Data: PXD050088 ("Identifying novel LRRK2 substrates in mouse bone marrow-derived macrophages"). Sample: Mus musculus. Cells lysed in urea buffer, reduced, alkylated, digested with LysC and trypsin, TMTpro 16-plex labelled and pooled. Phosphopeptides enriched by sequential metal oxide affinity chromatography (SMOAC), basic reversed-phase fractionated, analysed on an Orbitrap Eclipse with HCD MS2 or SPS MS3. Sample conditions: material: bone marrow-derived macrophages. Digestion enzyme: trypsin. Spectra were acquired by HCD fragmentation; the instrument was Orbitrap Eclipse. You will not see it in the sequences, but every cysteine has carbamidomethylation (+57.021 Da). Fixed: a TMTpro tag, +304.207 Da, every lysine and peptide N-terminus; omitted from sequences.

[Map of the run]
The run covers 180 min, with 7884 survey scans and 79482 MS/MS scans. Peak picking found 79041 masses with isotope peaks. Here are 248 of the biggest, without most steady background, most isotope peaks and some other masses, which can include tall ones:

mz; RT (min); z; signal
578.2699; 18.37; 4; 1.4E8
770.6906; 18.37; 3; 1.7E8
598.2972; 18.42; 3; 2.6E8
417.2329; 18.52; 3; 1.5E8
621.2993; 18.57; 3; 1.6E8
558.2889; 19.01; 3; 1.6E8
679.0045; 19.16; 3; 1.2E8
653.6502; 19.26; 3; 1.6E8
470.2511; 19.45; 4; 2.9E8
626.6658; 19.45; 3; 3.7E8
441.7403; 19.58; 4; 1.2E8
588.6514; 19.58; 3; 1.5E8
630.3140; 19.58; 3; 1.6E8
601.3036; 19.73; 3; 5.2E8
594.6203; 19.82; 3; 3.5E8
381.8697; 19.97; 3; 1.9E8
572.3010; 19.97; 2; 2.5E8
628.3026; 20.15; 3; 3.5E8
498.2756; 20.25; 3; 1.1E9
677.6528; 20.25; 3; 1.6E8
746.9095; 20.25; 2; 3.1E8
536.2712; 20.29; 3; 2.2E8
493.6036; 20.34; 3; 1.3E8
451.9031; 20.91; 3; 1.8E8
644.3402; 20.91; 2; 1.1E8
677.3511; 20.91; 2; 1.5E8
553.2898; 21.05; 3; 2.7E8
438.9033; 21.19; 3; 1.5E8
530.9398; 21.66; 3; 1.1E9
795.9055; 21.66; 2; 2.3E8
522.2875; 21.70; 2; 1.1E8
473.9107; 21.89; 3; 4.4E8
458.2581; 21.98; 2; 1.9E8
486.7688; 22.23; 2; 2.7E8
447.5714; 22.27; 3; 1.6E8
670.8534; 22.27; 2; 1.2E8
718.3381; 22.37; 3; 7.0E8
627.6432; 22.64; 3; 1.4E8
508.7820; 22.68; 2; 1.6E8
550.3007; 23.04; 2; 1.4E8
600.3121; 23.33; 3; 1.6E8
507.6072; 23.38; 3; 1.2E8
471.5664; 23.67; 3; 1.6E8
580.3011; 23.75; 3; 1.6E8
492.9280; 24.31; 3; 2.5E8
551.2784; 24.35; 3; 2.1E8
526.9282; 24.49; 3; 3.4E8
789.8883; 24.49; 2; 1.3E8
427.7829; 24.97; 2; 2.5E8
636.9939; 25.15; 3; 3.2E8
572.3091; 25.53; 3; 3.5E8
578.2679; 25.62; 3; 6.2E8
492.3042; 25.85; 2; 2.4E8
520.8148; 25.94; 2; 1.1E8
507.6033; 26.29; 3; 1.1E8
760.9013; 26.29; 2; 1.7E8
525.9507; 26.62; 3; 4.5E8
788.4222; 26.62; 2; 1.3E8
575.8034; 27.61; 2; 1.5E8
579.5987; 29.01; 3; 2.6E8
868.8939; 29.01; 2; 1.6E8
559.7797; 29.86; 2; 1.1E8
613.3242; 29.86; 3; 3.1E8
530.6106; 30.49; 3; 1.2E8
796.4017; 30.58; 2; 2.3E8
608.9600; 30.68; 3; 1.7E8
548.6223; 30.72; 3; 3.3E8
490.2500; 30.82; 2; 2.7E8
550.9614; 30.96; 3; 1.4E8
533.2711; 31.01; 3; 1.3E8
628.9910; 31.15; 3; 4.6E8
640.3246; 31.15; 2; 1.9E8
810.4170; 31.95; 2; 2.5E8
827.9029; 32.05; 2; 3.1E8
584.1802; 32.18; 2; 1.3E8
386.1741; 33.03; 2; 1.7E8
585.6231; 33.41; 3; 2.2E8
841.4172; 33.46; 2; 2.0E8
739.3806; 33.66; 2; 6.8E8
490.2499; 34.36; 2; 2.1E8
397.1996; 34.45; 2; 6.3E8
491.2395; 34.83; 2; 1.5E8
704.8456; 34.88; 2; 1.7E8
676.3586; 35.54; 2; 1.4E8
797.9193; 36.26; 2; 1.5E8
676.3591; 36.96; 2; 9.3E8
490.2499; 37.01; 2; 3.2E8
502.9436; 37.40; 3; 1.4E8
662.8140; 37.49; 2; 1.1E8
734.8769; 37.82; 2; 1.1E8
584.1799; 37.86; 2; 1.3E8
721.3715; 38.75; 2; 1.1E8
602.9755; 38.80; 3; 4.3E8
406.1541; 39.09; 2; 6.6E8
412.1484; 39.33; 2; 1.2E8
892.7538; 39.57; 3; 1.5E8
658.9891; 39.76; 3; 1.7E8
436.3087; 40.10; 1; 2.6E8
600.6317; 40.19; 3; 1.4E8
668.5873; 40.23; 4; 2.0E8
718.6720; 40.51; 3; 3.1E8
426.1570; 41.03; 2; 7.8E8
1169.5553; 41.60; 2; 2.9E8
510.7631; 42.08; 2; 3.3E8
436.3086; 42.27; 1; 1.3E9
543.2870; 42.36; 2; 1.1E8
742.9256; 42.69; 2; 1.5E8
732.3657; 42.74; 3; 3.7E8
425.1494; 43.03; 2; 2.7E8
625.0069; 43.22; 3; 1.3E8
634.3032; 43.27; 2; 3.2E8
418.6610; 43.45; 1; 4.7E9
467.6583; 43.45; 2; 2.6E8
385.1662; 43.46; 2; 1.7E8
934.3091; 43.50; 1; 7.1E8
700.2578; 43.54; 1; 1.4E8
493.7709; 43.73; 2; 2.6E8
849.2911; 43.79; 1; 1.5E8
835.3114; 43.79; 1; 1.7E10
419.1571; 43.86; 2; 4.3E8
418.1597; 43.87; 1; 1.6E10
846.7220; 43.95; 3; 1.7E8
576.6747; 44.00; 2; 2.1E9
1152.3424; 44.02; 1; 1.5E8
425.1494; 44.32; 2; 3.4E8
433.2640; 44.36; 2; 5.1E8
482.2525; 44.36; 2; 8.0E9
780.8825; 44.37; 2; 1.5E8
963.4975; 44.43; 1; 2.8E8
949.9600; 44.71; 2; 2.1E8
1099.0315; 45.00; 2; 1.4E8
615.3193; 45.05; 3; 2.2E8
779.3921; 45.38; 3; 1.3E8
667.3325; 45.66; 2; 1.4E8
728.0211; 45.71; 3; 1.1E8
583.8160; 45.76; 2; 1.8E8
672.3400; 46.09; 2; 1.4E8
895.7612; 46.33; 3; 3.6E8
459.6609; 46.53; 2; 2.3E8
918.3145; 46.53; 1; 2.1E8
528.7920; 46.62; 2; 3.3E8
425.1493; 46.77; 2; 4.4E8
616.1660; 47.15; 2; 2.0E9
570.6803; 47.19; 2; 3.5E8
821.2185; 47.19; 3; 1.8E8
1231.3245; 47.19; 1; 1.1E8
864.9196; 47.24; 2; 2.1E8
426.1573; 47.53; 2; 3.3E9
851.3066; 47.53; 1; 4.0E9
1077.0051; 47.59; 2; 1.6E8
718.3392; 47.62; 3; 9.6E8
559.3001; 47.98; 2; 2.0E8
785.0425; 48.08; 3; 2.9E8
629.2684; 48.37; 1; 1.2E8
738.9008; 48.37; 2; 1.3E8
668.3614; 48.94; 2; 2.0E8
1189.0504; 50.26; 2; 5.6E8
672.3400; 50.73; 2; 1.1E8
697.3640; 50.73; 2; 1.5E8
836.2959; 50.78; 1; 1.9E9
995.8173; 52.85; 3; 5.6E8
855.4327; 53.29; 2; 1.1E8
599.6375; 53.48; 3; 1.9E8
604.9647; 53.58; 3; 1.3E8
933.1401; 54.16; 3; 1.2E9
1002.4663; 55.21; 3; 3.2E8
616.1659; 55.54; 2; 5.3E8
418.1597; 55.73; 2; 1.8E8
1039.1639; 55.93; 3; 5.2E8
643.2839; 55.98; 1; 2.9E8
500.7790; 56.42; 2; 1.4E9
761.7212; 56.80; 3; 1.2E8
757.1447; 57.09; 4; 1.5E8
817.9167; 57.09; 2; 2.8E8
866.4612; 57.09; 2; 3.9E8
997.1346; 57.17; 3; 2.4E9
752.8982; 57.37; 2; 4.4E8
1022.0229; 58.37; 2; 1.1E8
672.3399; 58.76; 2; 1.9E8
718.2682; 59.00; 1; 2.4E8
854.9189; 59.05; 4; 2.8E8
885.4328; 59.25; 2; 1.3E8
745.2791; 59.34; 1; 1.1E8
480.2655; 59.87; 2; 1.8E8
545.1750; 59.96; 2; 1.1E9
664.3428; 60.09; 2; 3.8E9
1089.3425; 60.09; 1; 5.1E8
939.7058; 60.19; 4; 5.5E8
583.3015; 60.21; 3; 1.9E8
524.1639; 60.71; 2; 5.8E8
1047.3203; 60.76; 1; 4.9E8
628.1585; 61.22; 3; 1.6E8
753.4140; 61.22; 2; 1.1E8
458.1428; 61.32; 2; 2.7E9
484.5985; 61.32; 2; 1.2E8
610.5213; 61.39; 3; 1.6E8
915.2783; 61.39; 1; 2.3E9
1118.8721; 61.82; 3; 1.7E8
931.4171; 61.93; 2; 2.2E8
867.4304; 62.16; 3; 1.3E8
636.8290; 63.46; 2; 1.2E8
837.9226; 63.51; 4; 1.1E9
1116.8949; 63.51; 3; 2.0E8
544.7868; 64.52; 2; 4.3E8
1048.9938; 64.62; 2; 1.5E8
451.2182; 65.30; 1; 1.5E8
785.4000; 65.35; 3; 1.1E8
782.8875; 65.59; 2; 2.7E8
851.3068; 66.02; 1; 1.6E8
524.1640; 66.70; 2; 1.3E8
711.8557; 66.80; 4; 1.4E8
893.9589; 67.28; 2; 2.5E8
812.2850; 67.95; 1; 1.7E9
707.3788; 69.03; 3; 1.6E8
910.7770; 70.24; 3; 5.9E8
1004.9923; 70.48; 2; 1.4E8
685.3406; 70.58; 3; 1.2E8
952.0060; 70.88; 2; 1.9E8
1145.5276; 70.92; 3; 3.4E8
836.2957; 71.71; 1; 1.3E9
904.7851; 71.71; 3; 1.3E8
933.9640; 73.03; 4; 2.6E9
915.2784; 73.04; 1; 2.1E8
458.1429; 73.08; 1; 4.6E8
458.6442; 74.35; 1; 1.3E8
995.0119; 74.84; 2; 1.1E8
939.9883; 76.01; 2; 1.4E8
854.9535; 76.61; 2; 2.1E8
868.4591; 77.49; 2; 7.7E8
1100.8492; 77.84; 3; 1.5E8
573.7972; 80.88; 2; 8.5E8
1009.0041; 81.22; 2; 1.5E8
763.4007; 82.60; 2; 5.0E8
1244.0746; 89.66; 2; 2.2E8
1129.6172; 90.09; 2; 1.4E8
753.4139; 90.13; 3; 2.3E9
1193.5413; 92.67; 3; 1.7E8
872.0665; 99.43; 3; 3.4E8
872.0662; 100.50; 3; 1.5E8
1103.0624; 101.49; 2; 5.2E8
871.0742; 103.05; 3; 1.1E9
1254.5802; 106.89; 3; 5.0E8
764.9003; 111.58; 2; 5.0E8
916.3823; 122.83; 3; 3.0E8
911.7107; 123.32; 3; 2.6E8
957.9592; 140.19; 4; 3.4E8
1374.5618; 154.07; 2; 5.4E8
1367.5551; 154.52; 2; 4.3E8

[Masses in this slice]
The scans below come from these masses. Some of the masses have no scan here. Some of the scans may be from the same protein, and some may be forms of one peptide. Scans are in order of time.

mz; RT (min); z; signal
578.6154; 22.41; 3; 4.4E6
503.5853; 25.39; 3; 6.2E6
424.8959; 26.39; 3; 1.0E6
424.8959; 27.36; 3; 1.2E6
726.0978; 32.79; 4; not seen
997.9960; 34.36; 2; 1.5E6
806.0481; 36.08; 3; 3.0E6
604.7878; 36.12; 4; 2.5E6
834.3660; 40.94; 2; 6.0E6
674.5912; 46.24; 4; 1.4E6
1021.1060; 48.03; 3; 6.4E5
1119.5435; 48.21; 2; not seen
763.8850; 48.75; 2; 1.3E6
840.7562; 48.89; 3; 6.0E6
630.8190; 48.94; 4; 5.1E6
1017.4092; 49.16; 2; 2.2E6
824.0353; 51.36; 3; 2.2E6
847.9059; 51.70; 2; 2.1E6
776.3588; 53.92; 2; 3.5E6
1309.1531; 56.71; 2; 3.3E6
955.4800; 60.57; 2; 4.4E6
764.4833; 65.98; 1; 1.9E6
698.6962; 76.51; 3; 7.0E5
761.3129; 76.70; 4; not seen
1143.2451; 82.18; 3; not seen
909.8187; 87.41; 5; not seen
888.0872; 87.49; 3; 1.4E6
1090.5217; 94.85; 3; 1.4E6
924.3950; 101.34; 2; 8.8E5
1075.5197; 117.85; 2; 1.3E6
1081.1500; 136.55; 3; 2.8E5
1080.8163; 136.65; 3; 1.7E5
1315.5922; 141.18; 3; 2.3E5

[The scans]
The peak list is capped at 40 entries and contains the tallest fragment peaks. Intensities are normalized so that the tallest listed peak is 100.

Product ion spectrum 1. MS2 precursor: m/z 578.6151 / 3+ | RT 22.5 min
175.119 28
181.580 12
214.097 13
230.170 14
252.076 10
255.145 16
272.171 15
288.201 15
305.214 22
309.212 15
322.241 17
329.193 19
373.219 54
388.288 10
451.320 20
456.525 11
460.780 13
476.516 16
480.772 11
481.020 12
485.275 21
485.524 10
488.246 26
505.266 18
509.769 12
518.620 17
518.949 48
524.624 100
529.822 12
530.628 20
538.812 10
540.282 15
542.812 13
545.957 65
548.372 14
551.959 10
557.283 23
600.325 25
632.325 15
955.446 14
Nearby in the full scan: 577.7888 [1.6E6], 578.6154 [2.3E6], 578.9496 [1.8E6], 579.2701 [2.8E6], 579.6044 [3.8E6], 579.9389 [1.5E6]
Top candidate: RRSM(+15.99)S(+79.97)IDDTPR
Match confidence: weak, 60%
Runners-up: RRS(+79.97)M(+15.99)SIDDTPR (weak, 40%)
Same sequence; the site is what is uncertain.
Protein: Dedicator of cytokinesis protein 7 (Dock7, Q8R1A4)
Fragment annotation for the first candidate:
175.12 y1
255.15 y2-NH3
272.17 y2
305.21 whole tag
309.21 b2²⁺
373.22 y3
488.25 y4
545.96 precursor-H3PO4³⁺
557.28 b6-H2O²⁺
632.33 b8-H3PO4²⁺

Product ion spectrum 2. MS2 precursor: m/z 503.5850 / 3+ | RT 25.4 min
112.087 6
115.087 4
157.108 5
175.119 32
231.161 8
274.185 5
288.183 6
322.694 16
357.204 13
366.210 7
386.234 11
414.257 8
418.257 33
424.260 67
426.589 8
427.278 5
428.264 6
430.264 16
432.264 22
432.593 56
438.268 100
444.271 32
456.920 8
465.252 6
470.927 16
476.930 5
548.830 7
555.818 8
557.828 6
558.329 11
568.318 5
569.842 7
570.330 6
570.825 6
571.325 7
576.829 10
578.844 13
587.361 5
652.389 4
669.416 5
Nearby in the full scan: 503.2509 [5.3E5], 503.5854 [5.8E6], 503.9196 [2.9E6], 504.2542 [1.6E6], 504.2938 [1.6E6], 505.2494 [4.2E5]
Top candidate: RNS(+79.97)S(+79.97)LVGRR
Match confidence: very strong, 99%
Protein: Dedicator of cytokinesis protein 7 (Dock7, Q8R1A4)
Fragment annotation:
112.09 imm R-NH3
157.11 y1-H2O
175.12 y1
231.16 b1²⁺
288.18 b2²⁺
322.69 b3-H3PO4²⁺
470.93 precursor-H3PO4³⁺
558.33 b2-NH3
669.42 y6-H3PO4

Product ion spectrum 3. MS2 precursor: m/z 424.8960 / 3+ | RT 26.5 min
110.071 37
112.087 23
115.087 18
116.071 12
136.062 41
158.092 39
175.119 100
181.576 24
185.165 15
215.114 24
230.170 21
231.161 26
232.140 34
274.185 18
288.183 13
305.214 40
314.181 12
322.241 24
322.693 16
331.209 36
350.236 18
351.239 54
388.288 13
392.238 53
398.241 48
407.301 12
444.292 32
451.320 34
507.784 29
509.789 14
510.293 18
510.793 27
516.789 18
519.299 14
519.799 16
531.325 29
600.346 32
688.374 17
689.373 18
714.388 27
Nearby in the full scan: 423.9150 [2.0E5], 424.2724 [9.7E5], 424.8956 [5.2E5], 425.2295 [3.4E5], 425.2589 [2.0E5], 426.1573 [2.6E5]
Relative to scan 2, the neutral mass is about 236.07 Da lighter. Recurring here: scan 2's b1²⁺, b2²⁺ and y1.
Top candidate: RNS(+79.97)SLVGR
Match confidence: very strong, 98%
Protein: Dedicator of cytokinesis protein 7 (Dock7, Q8R1A4)
Fragment annotation:
112.09 imm R-NH3
158.09 y1-NH3
175.12 y1
215.11 y2-NH3
231.16 b1²⁺
232.14 y2
288.18 b2²⁺
305.21 whole tag
314.18 y3-NH3
322.69 b3-H3PO4²⁺
331.21 y3
392.24 precursor-H3PO4³⁺
444.29 y4
531.33 y5
600.35 y6-H3PO4
714.39 y7-H3PO4

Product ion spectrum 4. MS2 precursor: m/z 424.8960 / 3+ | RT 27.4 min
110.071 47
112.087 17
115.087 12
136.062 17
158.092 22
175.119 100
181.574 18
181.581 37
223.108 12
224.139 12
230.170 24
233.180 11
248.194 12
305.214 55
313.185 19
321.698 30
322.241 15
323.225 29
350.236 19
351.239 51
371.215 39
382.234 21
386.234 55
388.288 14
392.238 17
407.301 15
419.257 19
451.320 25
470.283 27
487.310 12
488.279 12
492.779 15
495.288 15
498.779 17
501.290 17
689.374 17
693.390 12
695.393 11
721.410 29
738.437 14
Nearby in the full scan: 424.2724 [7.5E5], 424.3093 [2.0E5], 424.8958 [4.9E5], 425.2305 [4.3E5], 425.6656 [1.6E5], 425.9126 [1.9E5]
Top candidate: NS(+79.97)SLVGRR
Match confidence: strong, 85%
Runners-up: NSS(+79.97)LVGRR (very weak, 15%)
Same sequence; the site is what is uncertain.
Protein: Dedicator of cytokinesis protein 7 (Dock7, Q8R1A4)
Fragment annotation for the first candidate:
112.09 imm R-NH3
158.09 y1-NH3
175.12 y1
305.21 whole tag
371.22 y3-NH3
392.24 precursor-H3PO4³⁺
419.26 b1
470.28 y4-NH3
487.31 y4
488.28 b2-H3PO4

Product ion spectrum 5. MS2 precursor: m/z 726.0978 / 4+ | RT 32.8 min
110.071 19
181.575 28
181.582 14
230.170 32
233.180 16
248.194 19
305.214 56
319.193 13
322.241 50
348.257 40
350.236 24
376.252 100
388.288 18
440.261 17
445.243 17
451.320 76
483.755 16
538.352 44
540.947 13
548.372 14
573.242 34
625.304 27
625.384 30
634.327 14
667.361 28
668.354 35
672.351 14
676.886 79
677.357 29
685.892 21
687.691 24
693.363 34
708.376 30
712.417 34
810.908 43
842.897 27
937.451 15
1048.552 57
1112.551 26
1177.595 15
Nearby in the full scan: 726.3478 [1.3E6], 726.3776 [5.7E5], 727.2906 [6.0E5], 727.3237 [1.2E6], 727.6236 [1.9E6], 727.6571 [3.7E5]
Top candidate: RLRTDNASDASESS(+79.97)DAESSSK
Match confidence: weak, 50%
Runners-up: RLRTDNASDASES(+79.97)SDAESSSK (very weak, 30%); RLRTDNASDAS(+79.97)ESSDAESSSK (very weak, 5%)
Same sequence; the site is what is uncertain.
Protein: Probable JmjC domain-containing histone demethylation protein 2C (Jmjd1c, Q69ZK6)
Fragment annotation for the first candidate:
305.21 whole tag
445.24 b9³⁺
451.32 y1
538.35 y2
540.95 b12³⁺
625.38 y3
667.36 b9²⁺
712.42 y4

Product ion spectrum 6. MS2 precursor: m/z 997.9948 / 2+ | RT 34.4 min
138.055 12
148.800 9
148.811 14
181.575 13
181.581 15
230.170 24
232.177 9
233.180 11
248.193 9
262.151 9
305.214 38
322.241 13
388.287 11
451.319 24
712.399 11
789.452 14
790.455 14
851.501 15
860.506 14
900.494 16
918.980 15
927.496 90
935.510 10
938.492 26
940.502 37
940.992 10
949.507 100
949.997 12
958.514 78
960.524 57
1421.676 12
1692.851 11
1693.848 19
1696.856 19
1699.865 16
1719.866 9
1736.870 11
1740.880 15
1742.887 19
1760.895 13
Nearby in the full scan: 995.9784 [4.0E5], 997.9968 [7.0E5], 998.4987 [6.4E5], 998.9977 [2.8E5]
Top candidate: NVRDTS(+79.97)PETCK
Match confidence: moderate, 70%
Runners-up: NVRDT(+79.97)SPETCK (very weak, 20%)
Same sequence; the site is what is uncertain.
Protein: Putative ATP-dependent RNA helicase DHX57 (Dhx57, Q6P5D3)
Fragment annotation for the first candidate:
305.21 whole tag
451.32 y1
712.40 y3
789.45 b4
790.46 b4+i
938.49 y5

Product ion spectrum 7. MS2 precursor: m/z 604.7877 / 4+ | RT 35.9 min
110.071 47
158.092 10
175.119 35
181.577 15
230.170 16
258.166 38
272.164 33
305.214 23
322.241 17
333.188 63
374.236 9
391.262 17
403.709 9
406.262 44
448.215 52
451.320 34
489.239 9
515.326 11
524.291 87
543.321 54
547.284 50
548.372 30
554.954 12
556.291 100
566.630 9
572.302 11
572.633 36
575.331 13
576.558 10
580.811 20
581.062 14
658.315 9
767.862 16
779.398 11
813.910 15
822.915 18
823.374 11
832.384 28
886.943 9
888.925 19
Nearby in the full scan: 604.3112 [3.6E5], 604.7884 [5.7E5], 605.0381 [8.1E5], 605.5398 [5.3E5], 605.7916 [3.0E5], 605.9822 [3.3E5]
Top candidate: THLENNRFGGSGS(+79.97)QVDSAR
Match confidence: weak, 50%
Runners-up: THLENNRFGGS(+79.97)GSQVDSAR (weak, 40%)
Same sequence; the site is what is uncertain.
Protein: 26S proteasome non-ATPase regulatory subunit 2 (Psmd2, Q8VDM4)
Fragment annotation for the first candidate:
110.07 imm H
158.09 y1-NH3
175.12 y1
272.16 b2²⁺
305.21 whole tag
333.19 y3
406.26 b1
448.22 y4
515.33 a2
543.32 b2
547.28 y5
658.32 y6-NH3

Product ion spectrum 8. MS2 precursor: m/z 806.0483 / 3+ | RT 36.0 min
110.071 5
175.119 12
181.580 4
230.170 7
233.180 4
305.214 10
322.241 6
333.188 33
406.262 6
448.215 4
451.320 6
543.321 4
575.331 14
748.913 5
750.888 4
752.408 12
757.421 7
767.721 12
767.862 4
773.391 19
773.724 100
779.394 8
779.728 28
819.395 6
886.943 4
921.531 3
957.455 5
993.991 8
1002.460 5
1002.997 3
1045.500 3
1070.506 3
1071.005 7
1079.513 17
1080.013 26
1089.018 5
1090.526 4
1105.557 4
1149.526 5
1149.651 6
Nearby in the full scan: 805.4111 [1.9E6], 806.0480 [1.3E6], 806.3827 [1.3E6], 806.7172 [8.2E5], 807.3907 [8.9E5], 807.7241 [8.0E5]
Top candidate: THLENNRFGGS(+79.97)GSQVDSAR
Match confidence: strong, 85%
Protein: 26S proteasome non-ATPase regulatory subunit 2 (Psmd2, Q8VDM4)
Fragment annotation:
110.07 imm H
175.12 y1
305.21 whole tag
333.19 y3
406.26 b1
448.22 y4
543.32 b2
773.39 precursor-H3PO4³⁺
819.40 y8
1002.46 y11-H3PO4
1149.53 y12-H3PO4

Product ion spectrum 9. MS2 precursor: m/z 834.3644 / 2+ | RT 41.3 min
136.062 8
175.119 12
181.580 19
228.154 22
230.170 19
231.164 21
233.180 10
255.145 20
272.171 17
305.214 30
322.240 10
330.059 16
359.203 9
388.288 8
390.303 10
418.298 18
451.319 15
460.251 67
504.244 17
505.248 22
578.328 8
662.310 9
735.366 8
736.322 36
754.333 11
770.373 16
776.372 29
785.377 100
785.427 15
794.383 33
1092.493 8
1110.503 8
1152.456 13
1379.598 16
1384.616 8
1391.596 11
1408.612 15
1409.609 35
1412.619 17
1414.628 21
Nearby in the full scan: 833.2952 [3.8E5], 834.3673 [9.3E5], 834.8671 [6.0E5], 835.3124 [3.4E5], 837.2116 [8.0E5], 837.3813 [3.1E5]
Top candidate: LCSSSS(+79.97)SDTSPR
Match confidence: very weak, 30%
Runners-up: LCSS(+79.97)SSSDTSPR (very weak, 25%); LCSSS(+79.97)SSDTSPR (very weak, 20%); LCS(+79.97)SSSSDTSPR (very weak, 15%)
Same sequence; the site is what is uncertain.
Protein: Zinc finger C3HC-type protein 1 (Zc3hc1, Q80YV2)
Fragment annotation for the first candidate:
175.12 y1
255.15 y2-NH3
272.17 y2
305.21 whole tag
359.20 y3
390.30 a1
418.30 b1
460.25 y4
578.33 b2
662.31 y6
785.38 precursor-H3PO4²⁺
1110.50 b8-H3PO4
1152.46 y11-H3PO4

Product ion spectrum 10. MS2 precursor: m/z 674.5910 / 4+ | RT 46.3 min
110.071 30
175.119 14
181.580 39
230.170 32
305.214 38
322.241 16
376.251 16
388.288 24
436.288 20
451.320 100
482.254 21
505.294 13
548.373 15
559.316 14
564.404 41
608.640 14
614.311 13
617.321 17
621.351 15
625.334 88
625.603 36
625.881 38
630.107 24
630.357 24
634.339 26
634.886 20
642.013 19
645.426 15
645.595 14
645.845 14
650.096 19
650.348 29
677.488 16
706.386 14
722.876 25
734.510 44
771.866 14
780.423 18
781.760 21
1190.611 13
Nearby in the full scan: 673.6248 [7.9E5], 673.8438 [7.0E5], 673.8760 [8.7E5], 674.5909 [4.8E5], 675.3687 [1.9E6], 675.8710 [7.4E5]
Top candidate: AEATTRS(+79.97)RESS(+79.97)PSHGLLK
Match confidence: very weak, 20%
Runners-up: AEATTRSRES(+79.97)S(+79.97)PSHGLLK (very weak, 15%); AEAT(+79.97)TRSRESS(+79.97)PSHGLLK (very weak, 15%); AEATT(+79.97)RSRESS(+79.97)PSHGLLK (very weak, 10%)
Same sequence; the site is what is uncertain.
Protein: Deubiquitinating protein VCPIP1 (Vcpip1, Q8CDG3), if the peptide is right
Fragment annotation for the first candidate:
110.07 imm H
305.21 whole tag
376.25 b1
436.29 y5²⁺
451.32 y1
505.29 b2
564.40 y2
650.10 precursor-H3PO4⁴⁺
650.35 precursor-H3PO4⁴⁺+i
677.49 y3
734.51 y4
771.87 b11-H3PO4²⁺

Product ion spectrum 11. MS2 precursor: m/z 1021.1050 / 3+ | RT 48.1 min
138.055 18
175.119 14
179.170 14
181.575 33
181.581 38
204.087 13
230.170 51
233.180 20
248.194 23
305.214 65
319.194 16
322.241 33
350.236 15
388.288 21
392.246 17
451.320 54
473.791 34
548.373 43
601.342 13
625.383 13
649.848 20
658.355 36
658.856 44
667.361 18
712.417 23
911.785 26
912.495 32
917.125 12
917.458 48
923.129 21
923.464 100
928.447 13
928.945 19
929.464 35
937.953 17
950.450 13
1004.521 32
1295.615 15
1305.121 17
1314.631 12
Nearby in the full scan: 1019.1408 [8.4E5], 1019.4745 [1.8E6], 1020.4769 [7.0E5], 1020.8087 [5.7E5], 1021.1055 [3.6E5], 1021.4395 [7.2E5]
Top candidate: RLRTDNASDAS(+79.97)ES(+79.97)S(+79.97)DAESSSK
Match confidence: very weak, 25%
Runners-up: RLRTDNAS(+79.97)DASES(+79.97)S(+79.97)DAESSSK (very weak, 25%); RLRTDNAS(+79.97)DAS(+79.97)ESS(+79.97)DAESSSK (very weak, 20%); RLRTDNAS(+79.97)DAS(+79.97)ES(+79.97)SDAESSSK (very weak, 15%)
Same sequence; the site is what is uncertain.
Protein: Probable JmjC domain-containing histone demethylation protein 2C (Jmjd1c, Q69ZK6)
Fragment annotation for the first candidate:
305.21 whole tag
451.32 y1
473.79 b5²⁺
625.38 y3
658.36 b9-H2O²⁺
658.86 b9-H2O²⁺+i
667.36 b9²⁺
712.42 y4
912.50 y6

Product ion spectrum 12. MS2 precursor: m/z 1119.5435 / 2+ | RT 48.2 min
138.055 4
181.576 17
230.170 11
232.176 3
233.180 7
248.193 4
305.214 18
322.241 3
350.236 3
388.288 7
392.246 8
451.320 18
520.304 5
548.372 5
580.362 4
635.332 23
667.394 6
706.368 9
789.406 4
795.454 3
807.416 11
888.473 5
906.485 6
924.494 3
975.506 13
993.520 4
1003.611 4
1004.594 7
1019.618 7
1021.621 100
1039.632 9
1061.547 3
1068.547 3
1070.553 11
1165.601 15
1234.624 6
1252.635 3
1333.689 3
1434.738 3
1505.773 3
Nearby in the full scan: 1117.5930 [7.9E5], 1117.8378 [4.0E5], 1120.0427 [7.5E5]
Top candidate: SQDATVS(+79.97)PGSEQSEK
Match confidence: very strong, 99%
Protein: Zinc finger C3HC-type protein 1 (Zc3hc1, Q80YV2)
Fragment annotation:
305.21 whole tag
392.25 b1
451.32 y1
520.30 b2
580.36 y2
635.33 b3
667.39 y3
706.37 b4
789.41 b5-H2O
795.45 y4
807.42 b5
888.47 b6-H2O
906.49 b6
924.49 y5
975.51 b7-H3PO4
993.52 y6-H2O
1068.55 y7
1070.55 precursor-H3PO4²⁺
1165.60 y8
1234.62 y9-H3PO4
1333.69 y10-H3PO4
1434.74 y11-H3PO4
1505.77 y12-H3PO4

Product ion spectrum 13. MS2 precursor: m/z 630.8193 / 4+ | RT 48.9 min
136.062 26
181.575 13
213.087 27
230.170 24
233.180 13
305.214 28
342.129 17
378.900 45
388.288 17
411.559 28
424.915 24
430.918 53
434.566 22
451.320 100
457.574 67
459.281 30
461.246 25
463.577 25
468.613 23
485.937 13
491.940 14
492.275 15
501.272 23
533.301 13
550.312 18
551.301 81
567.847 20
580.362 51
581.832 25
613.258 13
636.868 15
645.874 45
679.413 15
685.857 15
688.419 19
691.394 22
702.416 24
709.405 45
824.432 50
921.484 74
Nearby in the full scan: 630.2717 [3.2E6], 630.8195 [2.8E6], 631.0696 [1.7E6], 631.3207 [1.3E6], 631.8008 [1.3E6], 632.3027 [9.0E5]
Top candidate: RKGS(+79.97)DS(+79.97)SIPDEEK
Match confidence: weak, 50%
Runners-up: RKGS(+79.97)DSS(+79.97)IPDEEK (weak, 45%)
Same sequence; the site is what is uncertain.
Protein: Probable JmjC domain-containing histone demethylation protein 2C (Jmjd1c, Q69ZK6)
Fragment annotation for the first candidate:
305.21 whole tag
342.13 internal-PDE
411.56 b5³⁺
451.32 y1
461.25 y5²⁺
550.31 b4-H2O²⁺
567.85 b5-H3PO4²⁺
580.36 y2
691.39 y3-H2O
709.41 y3
824.43 y4
921.48 y5

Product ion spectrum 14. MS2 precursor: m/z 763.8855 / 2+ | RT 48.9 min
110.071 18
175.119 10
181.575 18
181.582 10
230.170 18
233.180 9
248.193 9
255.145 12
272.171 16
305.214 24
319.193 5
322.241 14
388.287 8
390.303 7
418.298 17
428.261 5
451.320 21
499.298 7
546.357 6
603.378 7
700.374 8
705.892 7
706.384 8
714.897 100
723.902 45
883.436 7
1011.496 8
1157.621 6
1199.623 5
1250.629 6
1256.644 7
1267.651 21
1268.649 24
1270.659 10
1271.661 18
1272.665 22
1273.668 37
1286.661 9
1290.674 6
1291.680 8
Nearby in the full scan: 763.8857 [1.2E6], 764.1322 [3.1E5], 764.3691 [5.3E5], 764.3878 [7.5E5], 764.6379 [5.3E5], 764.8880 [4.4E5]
Top candidate: LQNS(+79.97)NSAGVPR
Match confidence: strong, 95%
Protein: Probable JmjC domain-containing histone demethylation protein 2C (Jmjd1c, Q69ZK6)
Fragment annotation:
175.12 y1
255.15 y2-NH3
272.17 y2
305.21 whole tag
390.30 a1
418.30 b1
428.26 y4
499.30 y5
546.36 b2
700.37 y7
714.90 precursor-H3PO4²⁺
883.44 y9-H3PO4
1011.50 y10-H3PO4
1157.62 b9-H3PO4

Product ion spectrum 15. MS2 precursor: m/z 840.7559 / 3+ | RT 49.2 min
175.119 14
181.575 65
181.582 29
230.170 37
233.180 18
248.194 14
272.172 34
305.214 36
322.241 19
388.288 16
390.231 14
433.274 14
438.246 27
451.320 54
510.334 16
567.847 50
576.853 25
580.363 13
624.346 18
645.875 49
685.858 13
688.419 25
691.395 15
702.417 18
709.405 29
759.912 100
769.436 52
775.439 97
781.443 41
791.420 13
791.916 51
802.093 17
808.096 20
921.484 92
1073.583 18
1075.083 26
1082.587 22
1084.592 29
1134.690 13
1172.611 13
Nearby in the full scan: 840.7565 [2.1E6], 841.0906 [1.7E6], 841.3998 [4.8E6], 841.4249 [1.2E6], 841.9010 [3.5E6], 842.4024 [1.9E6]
Top candidate: RKGS(+79.97)DSS(+79.97)IPDEEK
Match confidence: weak, 50%
Runners-up: RKGS(+79.97)DS(+79.97)SIPDEEK (weak, 50%)
Same sequence; the site is what is uncertain.
Protein: Probable JmjC domain-containing histone demethylation protein 2C (Jmjd1c, Q69ZK6)
Fragment annotation for the first candidate:
305.21 whole tag
451.32 y1
510.33 b4-H3PO4²⁺
567.85 b5-H3PO4²⁺
580.36 y2
691.40 y3-H2O
709.41 y3
808.10 precursor-H3PO4³⁺
921.48 y5
1134.69 b5-H3PO4

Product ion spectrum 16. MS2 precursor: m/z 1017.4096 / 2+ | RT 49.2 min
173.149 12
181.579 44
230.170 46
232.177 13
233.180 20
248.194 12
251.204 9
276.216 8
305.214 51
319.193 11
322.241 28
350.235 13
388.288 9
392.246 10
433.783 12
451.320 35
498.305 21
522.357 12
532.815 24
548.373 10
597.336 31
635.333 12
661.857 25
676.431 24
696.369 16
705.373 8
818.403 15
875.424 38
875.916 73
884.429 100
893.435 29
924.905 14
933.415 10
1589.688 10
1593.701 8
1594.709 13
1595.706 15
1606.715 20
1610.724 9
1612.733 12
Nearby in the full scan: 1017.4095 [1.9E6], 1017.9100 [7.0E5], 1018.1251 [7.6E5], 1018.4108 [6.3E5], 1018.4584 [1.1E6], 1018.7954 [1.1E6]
Top candidate: unidentified

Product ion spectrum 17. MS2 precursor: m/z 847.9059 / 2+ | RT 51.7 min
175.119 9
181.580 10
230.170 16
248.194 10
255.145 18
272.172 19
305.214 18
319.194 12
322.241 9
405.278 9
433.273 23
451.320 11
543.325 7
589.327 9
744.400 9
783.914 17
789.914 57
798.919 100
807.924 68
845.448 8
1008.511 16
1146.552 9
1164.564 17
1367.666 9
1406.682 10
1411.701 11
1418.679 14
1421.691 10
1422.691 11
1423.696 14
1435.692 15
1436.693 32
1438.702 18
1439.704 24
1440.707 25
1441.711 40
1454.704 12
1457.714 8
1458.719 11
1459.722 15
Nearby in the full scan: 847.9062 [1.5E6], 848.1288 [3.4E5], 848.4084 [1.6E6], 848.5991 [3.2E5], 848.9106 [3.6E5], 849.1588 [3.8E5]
Top candidate: QSS(+79.97)YTSNGTLPR
Match confidence: moderate, 70%
Runners-up: QS(+79.97)SYTSNGTLPR (very weak, 25%)
Same sequence; the site is what is uncertain.
Protein: Semaphorin-6D (Sema6d, Q76KF0)
Fragment annotation for the first candidate:
175.12 y1
255.15 y2-NH3
272.17 y2
305.21 whole tag
405.28 a1
433.27 b1
543.33 y5
589.33 b3-H3PO4
744.40 y7
798.92 precursor-H3PO4²⁺
845.45 y8
1008.51 y9
1164.56 y11-H3PO4

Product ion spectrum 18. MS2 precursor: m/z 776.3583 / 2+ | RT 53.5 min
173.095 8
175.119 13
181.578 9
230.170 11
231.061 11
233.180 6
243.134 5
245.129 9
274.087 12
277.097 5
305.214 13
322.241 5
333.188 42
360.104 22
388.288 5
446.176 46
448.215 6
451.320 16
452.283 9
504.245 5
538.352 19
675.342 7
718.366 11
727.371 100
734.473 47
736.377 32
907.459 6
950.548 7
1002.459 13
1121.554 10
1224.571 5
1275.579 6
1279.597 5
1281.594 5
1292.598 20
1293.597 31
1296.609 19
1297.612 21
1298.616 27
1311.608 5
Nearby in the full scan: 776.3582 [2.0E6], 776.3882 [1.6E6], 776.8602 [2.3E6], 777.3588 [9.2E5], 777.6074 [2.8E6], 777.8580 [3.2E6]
Relative to scan 8, this peptide measures about 864.42 Da lighter. Recurring here: scan 8's y1, y3 and y4.
Top candidate: FGGS(+79.97)GSQVDSAR
Match confidence: weak, 50%
Runners-up: FGGSGS(+79.97)QVDSAR (weak, 50%)
Same sequence; the site is what is uncertain.
Protein: 26S proteasome non-ATPase regulatory subunit 2 (Psmd2, Q8VDM4)
Fragment annotation for the first candidate:
175.12 y1
305.21 whole tag
333.19 y3
448.22 y4
452.28 b1
675.34 y6
727.37 precursor-H3PO4²⁺
907.46 b7-H3PO4
1002.46 y11-H3PO4
1121.55 b9-H3PO4

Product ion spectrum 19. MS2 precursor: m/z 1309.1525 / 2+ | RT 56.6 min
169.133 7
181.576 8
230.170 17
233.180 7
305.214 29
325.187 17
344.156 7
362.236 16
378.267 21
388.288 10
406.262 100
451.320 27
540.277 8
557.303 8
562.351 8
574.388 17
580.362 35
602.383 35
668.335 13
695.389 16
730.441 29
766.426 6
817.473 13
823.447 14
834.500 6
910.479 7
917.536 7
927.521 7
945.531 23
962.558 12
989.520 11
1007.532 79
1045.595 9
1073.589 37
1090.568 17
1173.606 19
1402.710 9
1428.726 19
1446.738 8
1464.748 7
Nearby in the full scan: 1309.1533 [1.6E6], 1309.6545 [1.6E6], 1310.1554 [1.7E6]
Top candidate: TPVQSQQPSATT(+79.97)PSGADEK
Match confidence: strong, 90%
Protein: 26S proteasome non-ATPase regulatory subunit 2 (Psmd2, Q8VDM4)
Fragment annotation:
305.21 whole tag
325.19 internal-PVQ
344.16 internal-QSQ
378.27 a1
406.26 b1
451.32 y1
540.28 internal-PVQSQ
562.35 y2-H2O
574.39 a3
580.36 y2
602.38 b3
668.34 internal-PVQSQQ
695.39 y3
730.44 b4
766.43 y4
817.47 b5
823.45 y5
910.48 y6
917.54 a6
927.52 b6-H2O
945.53 b6
989.52 y7-H2O
1007.53 y7
1045.60 a7
1073.59 b7
1090.57 y8-H3PO4
1446.74 y12-H3PO4

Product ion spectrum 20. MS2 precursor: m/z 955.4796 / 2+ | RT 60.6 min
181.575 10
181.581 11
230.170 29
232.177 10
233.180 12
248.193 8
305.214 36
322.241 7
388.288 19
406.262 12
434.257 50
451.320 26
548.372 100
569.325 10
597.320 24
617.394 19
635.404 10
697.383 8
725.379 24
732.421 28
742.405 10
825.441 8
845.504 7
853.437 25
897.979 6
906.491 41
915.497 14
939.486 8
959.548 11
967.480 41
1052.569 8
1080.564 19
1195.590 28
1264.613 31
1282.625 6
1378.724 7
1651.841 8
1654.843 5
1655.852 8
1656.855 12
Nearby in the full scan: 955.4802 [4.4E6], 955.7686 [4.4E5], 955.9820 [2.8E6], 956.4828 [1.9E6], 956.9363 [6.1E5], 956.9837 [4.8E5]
Top candidate: EYQQNIDS(+79.97)PK
Match confidence: very strong, 99%
Protein: Semaphorin-6D (Sema6d, Q76KF0)
Fragment annotation:
305.21 whole tag
406.26 a1
434.26 b1
451.32 y1
548.37 y2
569.33 a2
597.32 b2
617.39 y3-H3PO4
697.38 a3
725.38 b3
732.42 y4-H3PO4
825.44 a4
845.50 y5-H3PO4
853.44 b4
906.49 precursor-H3PO4²⁺
939.49 a5
959.55 y6-H3PO4
967.48 b5
1052.57 a6
1080.56 b6
1195.59 b7
1264.61 b8-H3PO4
1378.72 y9-H3PO4

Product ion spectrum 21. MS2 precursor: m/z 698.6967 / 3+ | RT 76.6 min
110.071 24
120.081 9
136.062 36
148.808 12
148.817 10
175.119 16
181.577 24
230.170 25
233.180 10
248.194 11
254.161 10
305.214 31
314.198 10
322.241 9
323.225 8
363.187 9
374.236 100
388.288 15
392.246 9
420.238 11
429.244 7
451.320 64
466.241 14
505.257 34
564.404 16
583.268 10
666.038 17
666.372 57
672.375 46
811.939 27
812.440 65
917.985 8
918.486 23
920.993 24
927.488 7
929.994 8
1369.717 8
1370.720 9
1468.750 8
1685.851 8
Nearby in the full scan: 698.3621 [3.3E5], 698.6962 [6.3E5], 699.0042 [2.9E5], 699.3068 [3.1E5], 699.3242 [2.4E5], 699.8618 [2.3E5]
Top candidate: S(+79.97)PRPDSFETEIK
Match confidence: strong, 90%
Protein: Rab3 GTPase-activating protein non-catalytic subunit (Rab3gap2, Q8BMG7)
Fragment annotation:
120.08 imm F
305.21 whole tag
314.20 b3-H3PO4²⁺
363.19 b3²⁺
420.24 b5-H3PO4²⁺
451.32 y1
466.24 internal-PRPD
564.40 y2
666.04 precursor-H3PO4³⁺
811.94 y11²⁺
1369.72 y9
1370.72 y9+i

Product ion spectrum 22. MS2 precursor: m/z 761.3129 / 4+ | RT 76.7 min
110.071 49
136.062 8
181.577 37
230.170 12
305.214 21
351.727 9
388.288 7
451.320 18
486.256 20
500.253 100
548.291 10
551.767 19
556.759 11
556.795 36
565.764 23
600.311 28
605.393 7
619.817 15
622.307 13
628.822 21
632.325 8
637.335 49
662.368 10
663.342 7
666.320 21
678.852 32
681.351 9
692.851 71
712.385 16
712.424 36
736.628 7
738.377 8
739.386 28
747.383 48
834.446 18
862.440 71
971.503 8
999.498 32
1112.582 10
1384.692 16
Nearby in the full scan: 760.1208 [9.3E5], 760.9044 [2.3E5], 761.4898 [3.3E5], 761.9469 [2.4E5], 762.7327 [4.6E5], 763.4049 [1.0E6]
Top candidate: HSTM(+15.99)ESHLLPDPDM(+15.99)DDHDY(+79.97)EEI
Match confidence: weak, 60%
Protein: Protein THEMIS2 (Themis2, Q91YX0), if the peptide is right
Fragment annotation:
110.07 imm H
305.21 whole tag
556.76 b7-H2O²⁺
565.76 b7²⁺
622.31 b8²⁺
678.85 b9²⁺

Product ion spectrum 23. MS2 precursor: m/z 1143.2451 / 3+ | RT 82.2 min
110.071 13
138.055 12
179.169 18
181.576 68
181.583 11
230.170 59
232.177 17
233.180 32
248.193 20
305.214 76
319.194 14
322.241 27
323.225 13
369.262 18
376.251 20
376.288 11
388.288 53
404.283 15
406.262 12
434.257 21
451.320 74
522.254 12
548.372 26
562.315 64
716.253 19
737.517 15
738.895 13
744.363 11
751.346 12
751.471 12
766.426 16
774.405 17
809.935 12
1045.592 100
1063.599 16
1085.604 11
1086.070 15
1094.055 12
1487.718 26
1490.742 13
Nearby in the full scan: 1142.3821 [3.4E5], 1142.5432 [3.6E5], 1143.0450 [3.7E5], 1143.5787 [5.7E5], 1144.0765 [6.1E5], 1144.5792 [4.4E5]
Top candidate: AADPDLS(+79.97)PVKQEPPGPEEDGEEK as its M+1 isotope
Match confidence: strong, 90%
Protein: Methyl-CpG-binding domain protein 1 (Mbd1, Q9Z2E2)
Fragment annotation:
305.21 whole tag
376.25 b1
451.32 y1
562.32 b3
744.36 y11²⁺
766.43 y4
1487.72 y11

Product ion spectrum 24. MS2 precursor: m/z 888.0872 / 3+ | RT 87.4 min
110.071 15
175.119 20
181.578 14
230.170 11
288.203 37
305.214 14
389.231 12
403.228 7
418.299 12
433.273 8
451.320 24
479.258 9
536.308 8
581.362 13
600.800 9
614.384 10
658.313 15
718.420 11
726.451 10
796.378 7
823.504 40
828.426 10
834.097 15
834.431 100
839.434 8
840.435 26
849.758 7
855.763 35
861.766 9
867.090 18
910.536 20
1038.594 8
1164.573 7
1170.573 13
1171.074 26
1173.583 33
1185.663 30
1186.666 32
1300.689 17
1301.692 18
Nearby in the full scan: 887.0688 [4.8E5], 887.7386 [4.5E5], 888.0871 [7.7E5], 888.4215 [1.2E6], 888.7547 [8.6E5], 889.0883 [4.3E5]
Top candidate: QSERM(+15.99)S(+79.97)QDDFQSPPIVELR
Match confidence: strong, 85%
Runners-up: QS(+79.97)ERM(+15.99)SQDDFQSPPIVELR (very weak, 15%)
Same sequence; the site is what is uncertain.
Protein: Engulfment and cell motility protein 2 (Elmo2, Q8BHL5)
Fragment annotation for the first candidate:
175.12 y1
288.20 y2
305.21 whole tag
403.23 b4²⁺
433.27 b1
536.31 internal-PPIVE
726.45 y6
823.50 y7
910.54 y8
1038.59 y9
1185.66 y10
1186.67 y10+i
1300.69 y11
1301.69 y11+i

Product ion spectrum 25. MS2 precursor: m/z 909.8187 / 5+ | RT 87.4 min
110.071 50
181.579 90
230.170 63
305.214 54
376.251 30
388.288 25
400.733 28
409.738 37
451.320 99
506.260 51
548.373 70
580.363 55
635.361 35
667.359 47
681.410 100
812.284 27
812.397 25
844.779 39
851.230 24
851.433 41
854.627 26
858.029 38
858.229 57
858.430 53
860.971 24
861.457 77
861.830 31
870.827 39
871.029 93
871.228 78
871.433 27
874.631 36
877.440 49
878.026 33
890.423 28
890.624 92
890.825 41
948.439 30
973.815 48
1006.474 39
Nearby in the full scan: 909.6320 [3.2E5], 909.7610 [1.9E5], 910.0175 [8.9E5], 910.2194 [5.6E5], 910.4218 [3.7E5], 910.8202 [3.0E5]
Top candidate: ALS(+79.97)EEKEEES(+79.97)GEEALPYRNS(+79.97)DPM(+15.99)IGTHTEK
Match confidence: very weak, 25%
Runners-up: ALS(+79.97)EEKEEES(+79.97)GEEALPY(+79.97)RNSDPM(+15.99)IGTHTEK (very weak, 15%); ALS(+79.97)EEKEEESGEEALPY(+79.97)RNS(+79.97)DPM(+15.99)IGTHTEK (very weak, 10%)
Same sequence; the site is what is uncertain.
Protein: SAM domain-containing protein SAMSN-1 (Samsn1, P57725), if the peptide is right
Fragment annotation for the first candidate:
110.07 imm H
305.21 whole tag
376.25 b1
400.73 y4-H2O²⁺
409.74 y4²⁺
451.32 y1
580.36 y2
635.36 y9-CH4SO²⁺
667.36 y9²⁺
681.41 y3
858.43 b9-H2O²⁺

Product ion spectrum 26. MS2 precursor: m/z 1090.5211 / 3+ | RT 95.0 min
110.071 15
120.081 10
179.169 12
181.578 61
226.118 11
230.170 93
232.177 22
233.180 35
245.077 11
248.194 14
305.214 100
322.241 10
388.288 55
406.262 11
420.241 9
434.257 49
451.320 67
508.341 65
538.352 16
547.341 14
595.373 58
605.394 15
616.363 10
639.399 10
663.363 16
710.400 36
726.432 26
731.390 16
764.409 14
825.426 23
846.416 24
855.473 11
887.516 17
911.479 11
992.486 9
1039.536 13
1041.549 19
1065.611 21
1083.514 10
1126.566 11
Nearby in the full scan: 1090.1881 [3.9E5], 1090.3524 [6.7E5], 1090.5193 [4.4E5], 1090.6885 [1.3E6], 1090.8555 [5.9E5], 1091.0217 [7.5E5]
Top candidate: DTAATFQSVDGS(+79.97)PQAEQSPLESTSK
Match confidence: weak, 50%
Runners-up: DTAATFQSVDGSPQAEQS(+79.97)PLESTSK (very weak, 35%)
Same sequence; the site is what is uncertain.
Protein: Zinc finger C3HC-type protein 1 (Zc3hc1, Q80YV2)
Fragment annotation for the first candidate:
120.08 imm F
305.21 whole tag
420.24 b1
451.32 y1
538.35 y2
639.40 y3
663.36 b4
726.43 y4
764.41 b5
855.47 y5
911.48 b6
1039.54 b7
1065.61 y7
1126.57 b8

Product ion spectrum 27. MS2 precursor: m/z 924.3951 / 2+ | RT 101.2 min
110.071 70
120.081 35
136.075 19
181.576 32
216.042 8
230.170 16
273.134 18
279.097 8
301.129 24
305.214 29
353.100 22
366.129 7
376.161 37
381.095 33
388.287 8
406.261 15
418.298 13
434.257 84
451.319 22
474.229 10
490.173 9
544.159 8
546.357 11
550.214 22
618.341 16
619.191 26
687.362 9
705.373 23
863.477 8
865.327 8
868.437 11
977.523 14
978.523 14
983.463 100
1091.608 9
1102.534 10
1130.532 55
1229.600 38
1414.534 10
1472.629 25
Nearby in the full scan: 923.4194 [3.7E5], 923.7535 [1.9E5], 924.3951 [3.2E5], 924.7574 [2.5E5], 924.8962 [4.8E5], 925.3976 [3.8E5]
Top candidate: EPSSYDFVY(+79.97)HYG
Match confidence: very strong, 99%
Protein: Engulfment and cell motility protein 2 (Elmo2, Q8BHL5)
Fragment annotation:
110.07 imm H
120.08 imm F
136.08 imm Y
216.04 imm Y(ph)
273.13 internal-HY-CO
279.10 internal-YD
301.13 internal-HY
305.21 whole tag
353.10 internal-Y(+79.97)H-CO
366.13 internal-SYD
376.16 y3
381.10 internal-Y(+79.97)H
406.26 a1
434.26 b1
490.17 internal-FVY(+79.97)
544.16 internal-Y(+79.97)HY
550.21 internal-PSSYD
618.34 b3
619.19 y4
687.36 b4-H2O
705.37 b4
865.33 y6
868.44 b5
983.46 b6
1102.53 a7
1130.53 b7
1229.60 b8
1414.53 y11
1472.63 b9

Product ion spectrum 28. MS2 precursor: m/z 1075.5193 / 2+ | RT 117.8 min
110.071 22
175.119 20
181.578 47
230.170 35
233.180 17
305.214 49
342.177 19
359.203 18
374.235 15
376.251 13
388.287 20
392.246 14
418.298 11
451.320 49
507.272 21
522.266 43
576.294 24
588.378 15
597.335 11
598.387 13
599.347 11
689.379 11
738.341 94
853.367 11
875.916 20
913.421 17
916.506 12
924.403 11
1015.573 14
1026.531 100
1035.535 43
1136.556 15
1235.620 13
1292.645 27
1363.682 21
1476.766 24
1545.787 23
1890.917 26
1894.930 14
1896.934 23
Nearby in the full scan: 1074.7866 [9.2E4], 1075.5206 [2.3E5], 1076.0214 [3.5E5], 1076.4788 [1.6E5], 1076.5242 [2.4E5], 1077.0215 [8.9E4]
Top candidate: SDS(+79.97)LAGVVIADSEYPSR
Match confidence: very strong, 99%
Protein: Synaptobrevin homolog YKT6 (Ykt6, Q9CQW1)
Fragment annotation:
175.12 y1
305.21 whole tag
342.18 y3-NH3
359.20 y3
392.25 b1
507.27 b2
522.27 y4
576.29 b3-H3PO4
689.38 b4-H3PO4
738.34 y6
853.37 y7
916.51 b7-H3PO4
924.40 y8
1015.57 b8-H3PO4
1026.53 precursor-H3PO4²⁺
1136.56 y10
1235.62 y11
1292.65 y12
1363.68 y13
1476.77 y14
1545.79 y15-H3PO4

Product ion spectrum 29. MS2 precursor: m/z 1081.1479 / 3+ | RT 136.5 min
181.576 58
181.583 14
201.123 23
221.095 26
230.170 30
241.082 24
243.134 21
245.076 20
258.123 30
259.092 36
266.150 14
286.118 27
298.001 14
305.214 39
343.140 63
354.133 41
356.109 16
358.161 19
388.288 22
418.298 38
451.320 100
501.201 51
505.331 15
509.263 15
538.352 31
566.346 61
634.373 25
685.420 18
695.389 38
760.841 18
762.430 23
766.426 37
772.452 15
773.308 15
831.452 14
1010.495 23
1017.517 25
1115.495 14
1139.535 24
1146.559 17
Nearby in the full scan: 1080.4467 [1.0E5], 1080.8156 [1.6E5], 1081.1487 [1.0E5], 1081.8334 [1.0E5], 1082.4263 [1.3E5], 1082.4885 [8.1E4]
Top candidate: LSEQS(+79.97)GEEEEDLEEIEDEAEDK as its M+1 isotope
Match confidence: very strong, 99%
Protein: Protein THEMIS2 (Themis2, Q91YX0)
Fragment annotation:
305.21 whole tag
358.16 internal-EDL
418.30 b1
451.32 y1
505.33 b2
566.35 y2
634.37 b3
695.39 y3
762.43 b4
766.43 y4
831.45 b5-H3PO4
1010.50 y6
1017.52 b7-H3PO4
1115.50 b7
1139.54 y7
1146.56 b8-H3PO4

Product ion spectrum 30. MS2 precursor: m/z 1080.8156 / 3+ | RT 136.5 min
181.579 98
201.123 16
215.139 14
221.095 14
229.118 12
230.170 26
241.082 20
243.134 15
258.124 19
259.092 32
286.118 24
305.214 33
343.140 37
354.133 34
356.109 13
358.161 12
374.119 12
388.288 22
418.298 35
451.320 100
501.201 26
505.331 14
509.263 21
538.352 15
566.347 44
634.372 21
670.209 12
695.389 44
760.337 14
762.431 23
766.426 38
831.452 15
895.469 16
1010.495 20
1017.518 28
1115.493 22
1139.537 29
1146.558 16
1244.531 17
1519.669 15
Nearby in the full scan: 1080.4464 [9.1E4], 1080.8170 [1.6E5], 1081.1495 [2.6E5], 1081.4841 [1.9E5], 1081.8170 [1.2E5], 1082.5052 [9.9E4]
Top candidate: LSEQS(+79.97)GEEEEDLEEIEDEAEDK
Match confidence: very strong, 99%
Protein: Protein THEMIS2 (Themis2, Q91YX0)
Fragment annotation:
201.12 internal-DL-CO
215.14 internal-LE-CO
229.12 internal-DL
241.08 internal-EE-H2O
243.13 internal-LE
259.09 internal-EE
305.21 whole tag
356.11 internal-EED-H2O
358.16 internal-EDL
374.12 internal-EED
418.30 b1
451.32 y1
505.33 b2
566.35 y2
634.37 b3
695.39 y3
762.43 b4
766.43 y4
831.45 b5-H3PO4
895.47 y5
1010.50 y6
1017.52 b7-H3PO4
1115.49 b7
1139.54 y7
1146.56 b8-H3PO4
1244.53 b8
1519.67 b11-H3PO4

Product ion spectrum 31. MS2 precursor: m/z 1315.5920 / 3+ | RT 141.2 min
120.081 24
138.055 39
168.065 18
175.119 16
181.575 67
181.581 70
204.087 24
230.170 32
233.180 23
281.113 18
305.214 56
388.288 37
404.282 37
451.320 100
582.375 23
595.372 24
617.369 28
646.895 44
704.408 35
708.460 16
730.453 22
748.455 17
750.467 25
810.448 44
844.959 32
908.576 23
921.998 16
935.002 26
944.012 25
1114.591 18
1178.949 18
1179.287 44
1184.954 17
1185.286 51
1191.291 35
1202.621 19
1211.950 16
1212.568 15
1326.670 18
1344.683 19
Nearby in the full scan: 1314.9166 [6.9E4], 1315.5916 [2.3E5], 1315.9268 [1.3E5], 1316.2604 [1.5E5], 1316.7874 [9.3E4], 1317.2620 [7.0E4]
Top candidate: SRSLS(+79.97)NSNPDIS(+79.97)GT(+79.97)PTS(+79.97)PDDEVRSIIGSK
Match confidence: weak, 45%
Runners-up: SRSLSNS(+79.97)NPDIS(+79.97)GT(+79.97)PTS(+79.97)PDDEVRSIIGSK (very weak, 30%); SRSLS(+79.97)NS(+79.97)NPDISGT(+79.97)PTS(+79.97)PDDEVRSIIGSK (very weak, 5%)
Same sequence; the site is what is uncertain.
Protein: Dedicator of cytokinesis protein 7 (Dock7, Q8R1A4)
Fragment annotation for the first candidate:
305.21 whole tag
451.32 y1
582.38 y8²⁺
595.37 y3
617.37 b3-H2O
646.90 y9²⁺
704.41 y10²⁺
708.46 y4
730.45 b4-H2O
748.46 b4
810.45 y12²⁺
844.96 y13-H3PO4²⁺
908.58 y6
944.01 y15-H3PO4²⁺
1212.57 b8-H2O
1344.68 b10-H3PO4

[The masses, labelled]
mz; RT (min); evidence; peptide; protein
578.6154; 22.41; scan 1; RRSM(+15.99)S(+79.97)IDDTPR (site uncertain); Dock7
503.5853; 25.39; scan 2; RNS(+79.97)S(+79.97)LVGRR; Dock7
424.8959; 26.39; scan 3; RNS(+79.97)SLVGR; Dock7
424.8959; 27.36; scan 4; NS(+79.97)SLVGRR (site uncertain); Dock7
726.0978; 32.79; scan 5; RLRTDNASDASESS(+79.97)DAESSSK (site uncertain); Jmjd1c
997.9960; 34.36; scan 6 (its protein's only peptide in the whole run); NVRDTS(+79.97)PETCK (site uncertain); Dhx57 (rests on one peptide)
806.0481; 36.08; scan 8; THLENNRFGGS(+79.97)GSQVDSAR; Psmd2
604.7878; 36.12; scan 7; THLENNRFGGSGS(+79.97)QVDSAR (site uncertain); Psmd2
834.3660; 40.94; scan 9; LCSSSS(+79.97)SDTSPR (site uncertain); Zc3hc1
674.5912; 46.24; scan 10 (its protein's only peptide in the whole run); AEATTRS(+79.97)RESS(+79.97)PSHGLLK (only a guess); Vcpip1, if the peptide is right (rests on one peptide)
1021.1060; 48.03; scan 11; RLRTDNASDAS(+79.97)ES(+79.97)S(+79.97)DAESSSK (site uncertain); Jmjd1c
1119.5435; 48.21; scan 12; SQDATVS(+79.97)PGSEQSEK; Zc3hc1
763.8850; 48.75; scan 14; LQNS(+79.97)NSAGVPR; Jmjd1c
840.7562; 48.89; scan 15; RKGS(+79.97)DSS(+79.97)IPDEEK (site uncertain); Jmjd1c
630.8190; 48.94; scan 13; RKGS(+79.97)DS(+79.97)SIPDEEK (site uncertain); Jmjd1c
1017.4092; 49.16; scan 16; unassigned; -
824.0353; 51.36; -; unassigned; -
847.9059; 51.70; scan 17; QSS(+79.97)YTSNGTLPR (site uncertain); Sema6d
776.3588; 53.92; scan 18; FGGS(+79.97)GSQVDSAR (site uncertain); Psmd2
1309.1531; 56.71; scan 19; TPVQSQQPSATT(+79.97)PSGADEK; Psmd2
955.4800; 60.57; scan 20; EYQQNIDS(+79.97)PK; Sema6d
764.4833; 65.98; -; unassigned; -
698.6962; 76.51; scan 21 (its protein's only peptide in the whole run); S(+79.97)PRPDSFETEIK; Rab3gap2 (rests on one peptide)
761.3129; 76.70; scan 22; HSTM(+15.99)ESHLLPDPDM(+15.99)DDHDY(+79.97)EEI (uncertain); Themis2, if the peptide is right
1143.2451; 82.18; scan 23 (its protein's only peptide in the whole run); AADPDLS(+79.97)PVKQEPPGPEEDGEEK as its M+1 isotope; Mbd1 (rests on one peptide)
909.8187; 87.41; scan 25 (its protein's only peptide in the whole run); ALS(+79.97)EEKEEES(+79.97)GEEALPYRNS(+79.97)DPM(+15.99)IGTHTEK (only a guess); Samsn1, if the peptide is right (rests on one peptide)
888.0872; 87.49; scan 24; QSERM(+15.99)S(+79.97)QDDFQSPPIVELR (site uncertain); Elmo2
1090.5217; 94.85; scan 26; DTAATFQSVDGS(+79.97)PQAEQSPLESTSK (site uncertain); Zc3hc1
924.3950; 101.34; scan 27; EPSSYDFVY(+79.97)HYG; Elmo2
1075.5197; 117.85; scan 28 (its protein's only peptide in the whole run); SDS(+79.97)LAGVVIADSEYPSR; Ykt6 (rests on one peptide)
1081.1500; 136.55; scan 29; LSEQS(+79.97)GEEEEDLEEIEDEAEDK as its M+1 isotope; Themis2
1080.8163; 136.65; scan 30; LSEQS(+79.97)GEEEEDLEEIEDEAEDK; Themis2
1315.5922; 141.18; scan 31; SRSLS(+79.97)NSNPDIS(+79.97)GT(+79.97)PTS(+79.97)PDDEVRSIIGSK (site uncertain); Dock7

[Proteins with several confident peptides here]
- Scans 1, 2, 3, 4 and 31: 5 peptides of Dedicator of cytokinesis protein 7 (Dock7, Q8R1A4). These scans cover residues 178-188, 437-445 and 894-922 of its 2130 residues.
- Scans 5, 11, 13, 14 and 15: 3 peptides of Probable JmjC domain-containing histone demethylation protein 2C (Jmjd1c, Q69ZK6). These scans cover residues 132-144, 184-204 and 1497-1507 of its 2350 residues.
- Scans 7, 8, 18 and 19: 3 peptides of 26S proteasome non-ATPase regulatory subunit 2 (Psmd2, Q8VDM4). These scans cover residues 9-27 and 351-369 of its 908 residues.
- Scans 9, 12 and 26: 3 peptides of Zinc finger C3HC-type protein 1 (Zc3hc1, Q80YV2). These scans cover residues 51-75, 328-342 and 404-415 of its 501 residues.
- Scans 17 and 20: 2 peptides of Semaphorin-6D (Sema6d, Q76KF0). These scans cover residues 727-736 and 1028-1039 of its 1073 residues.
- Scans 24 and 27: 2 peptides of Engulfment and cell motility protein 2 (Elmo2, Q8BHL5). These scans cover residues 524-542 and 721-732 of its 732 residues.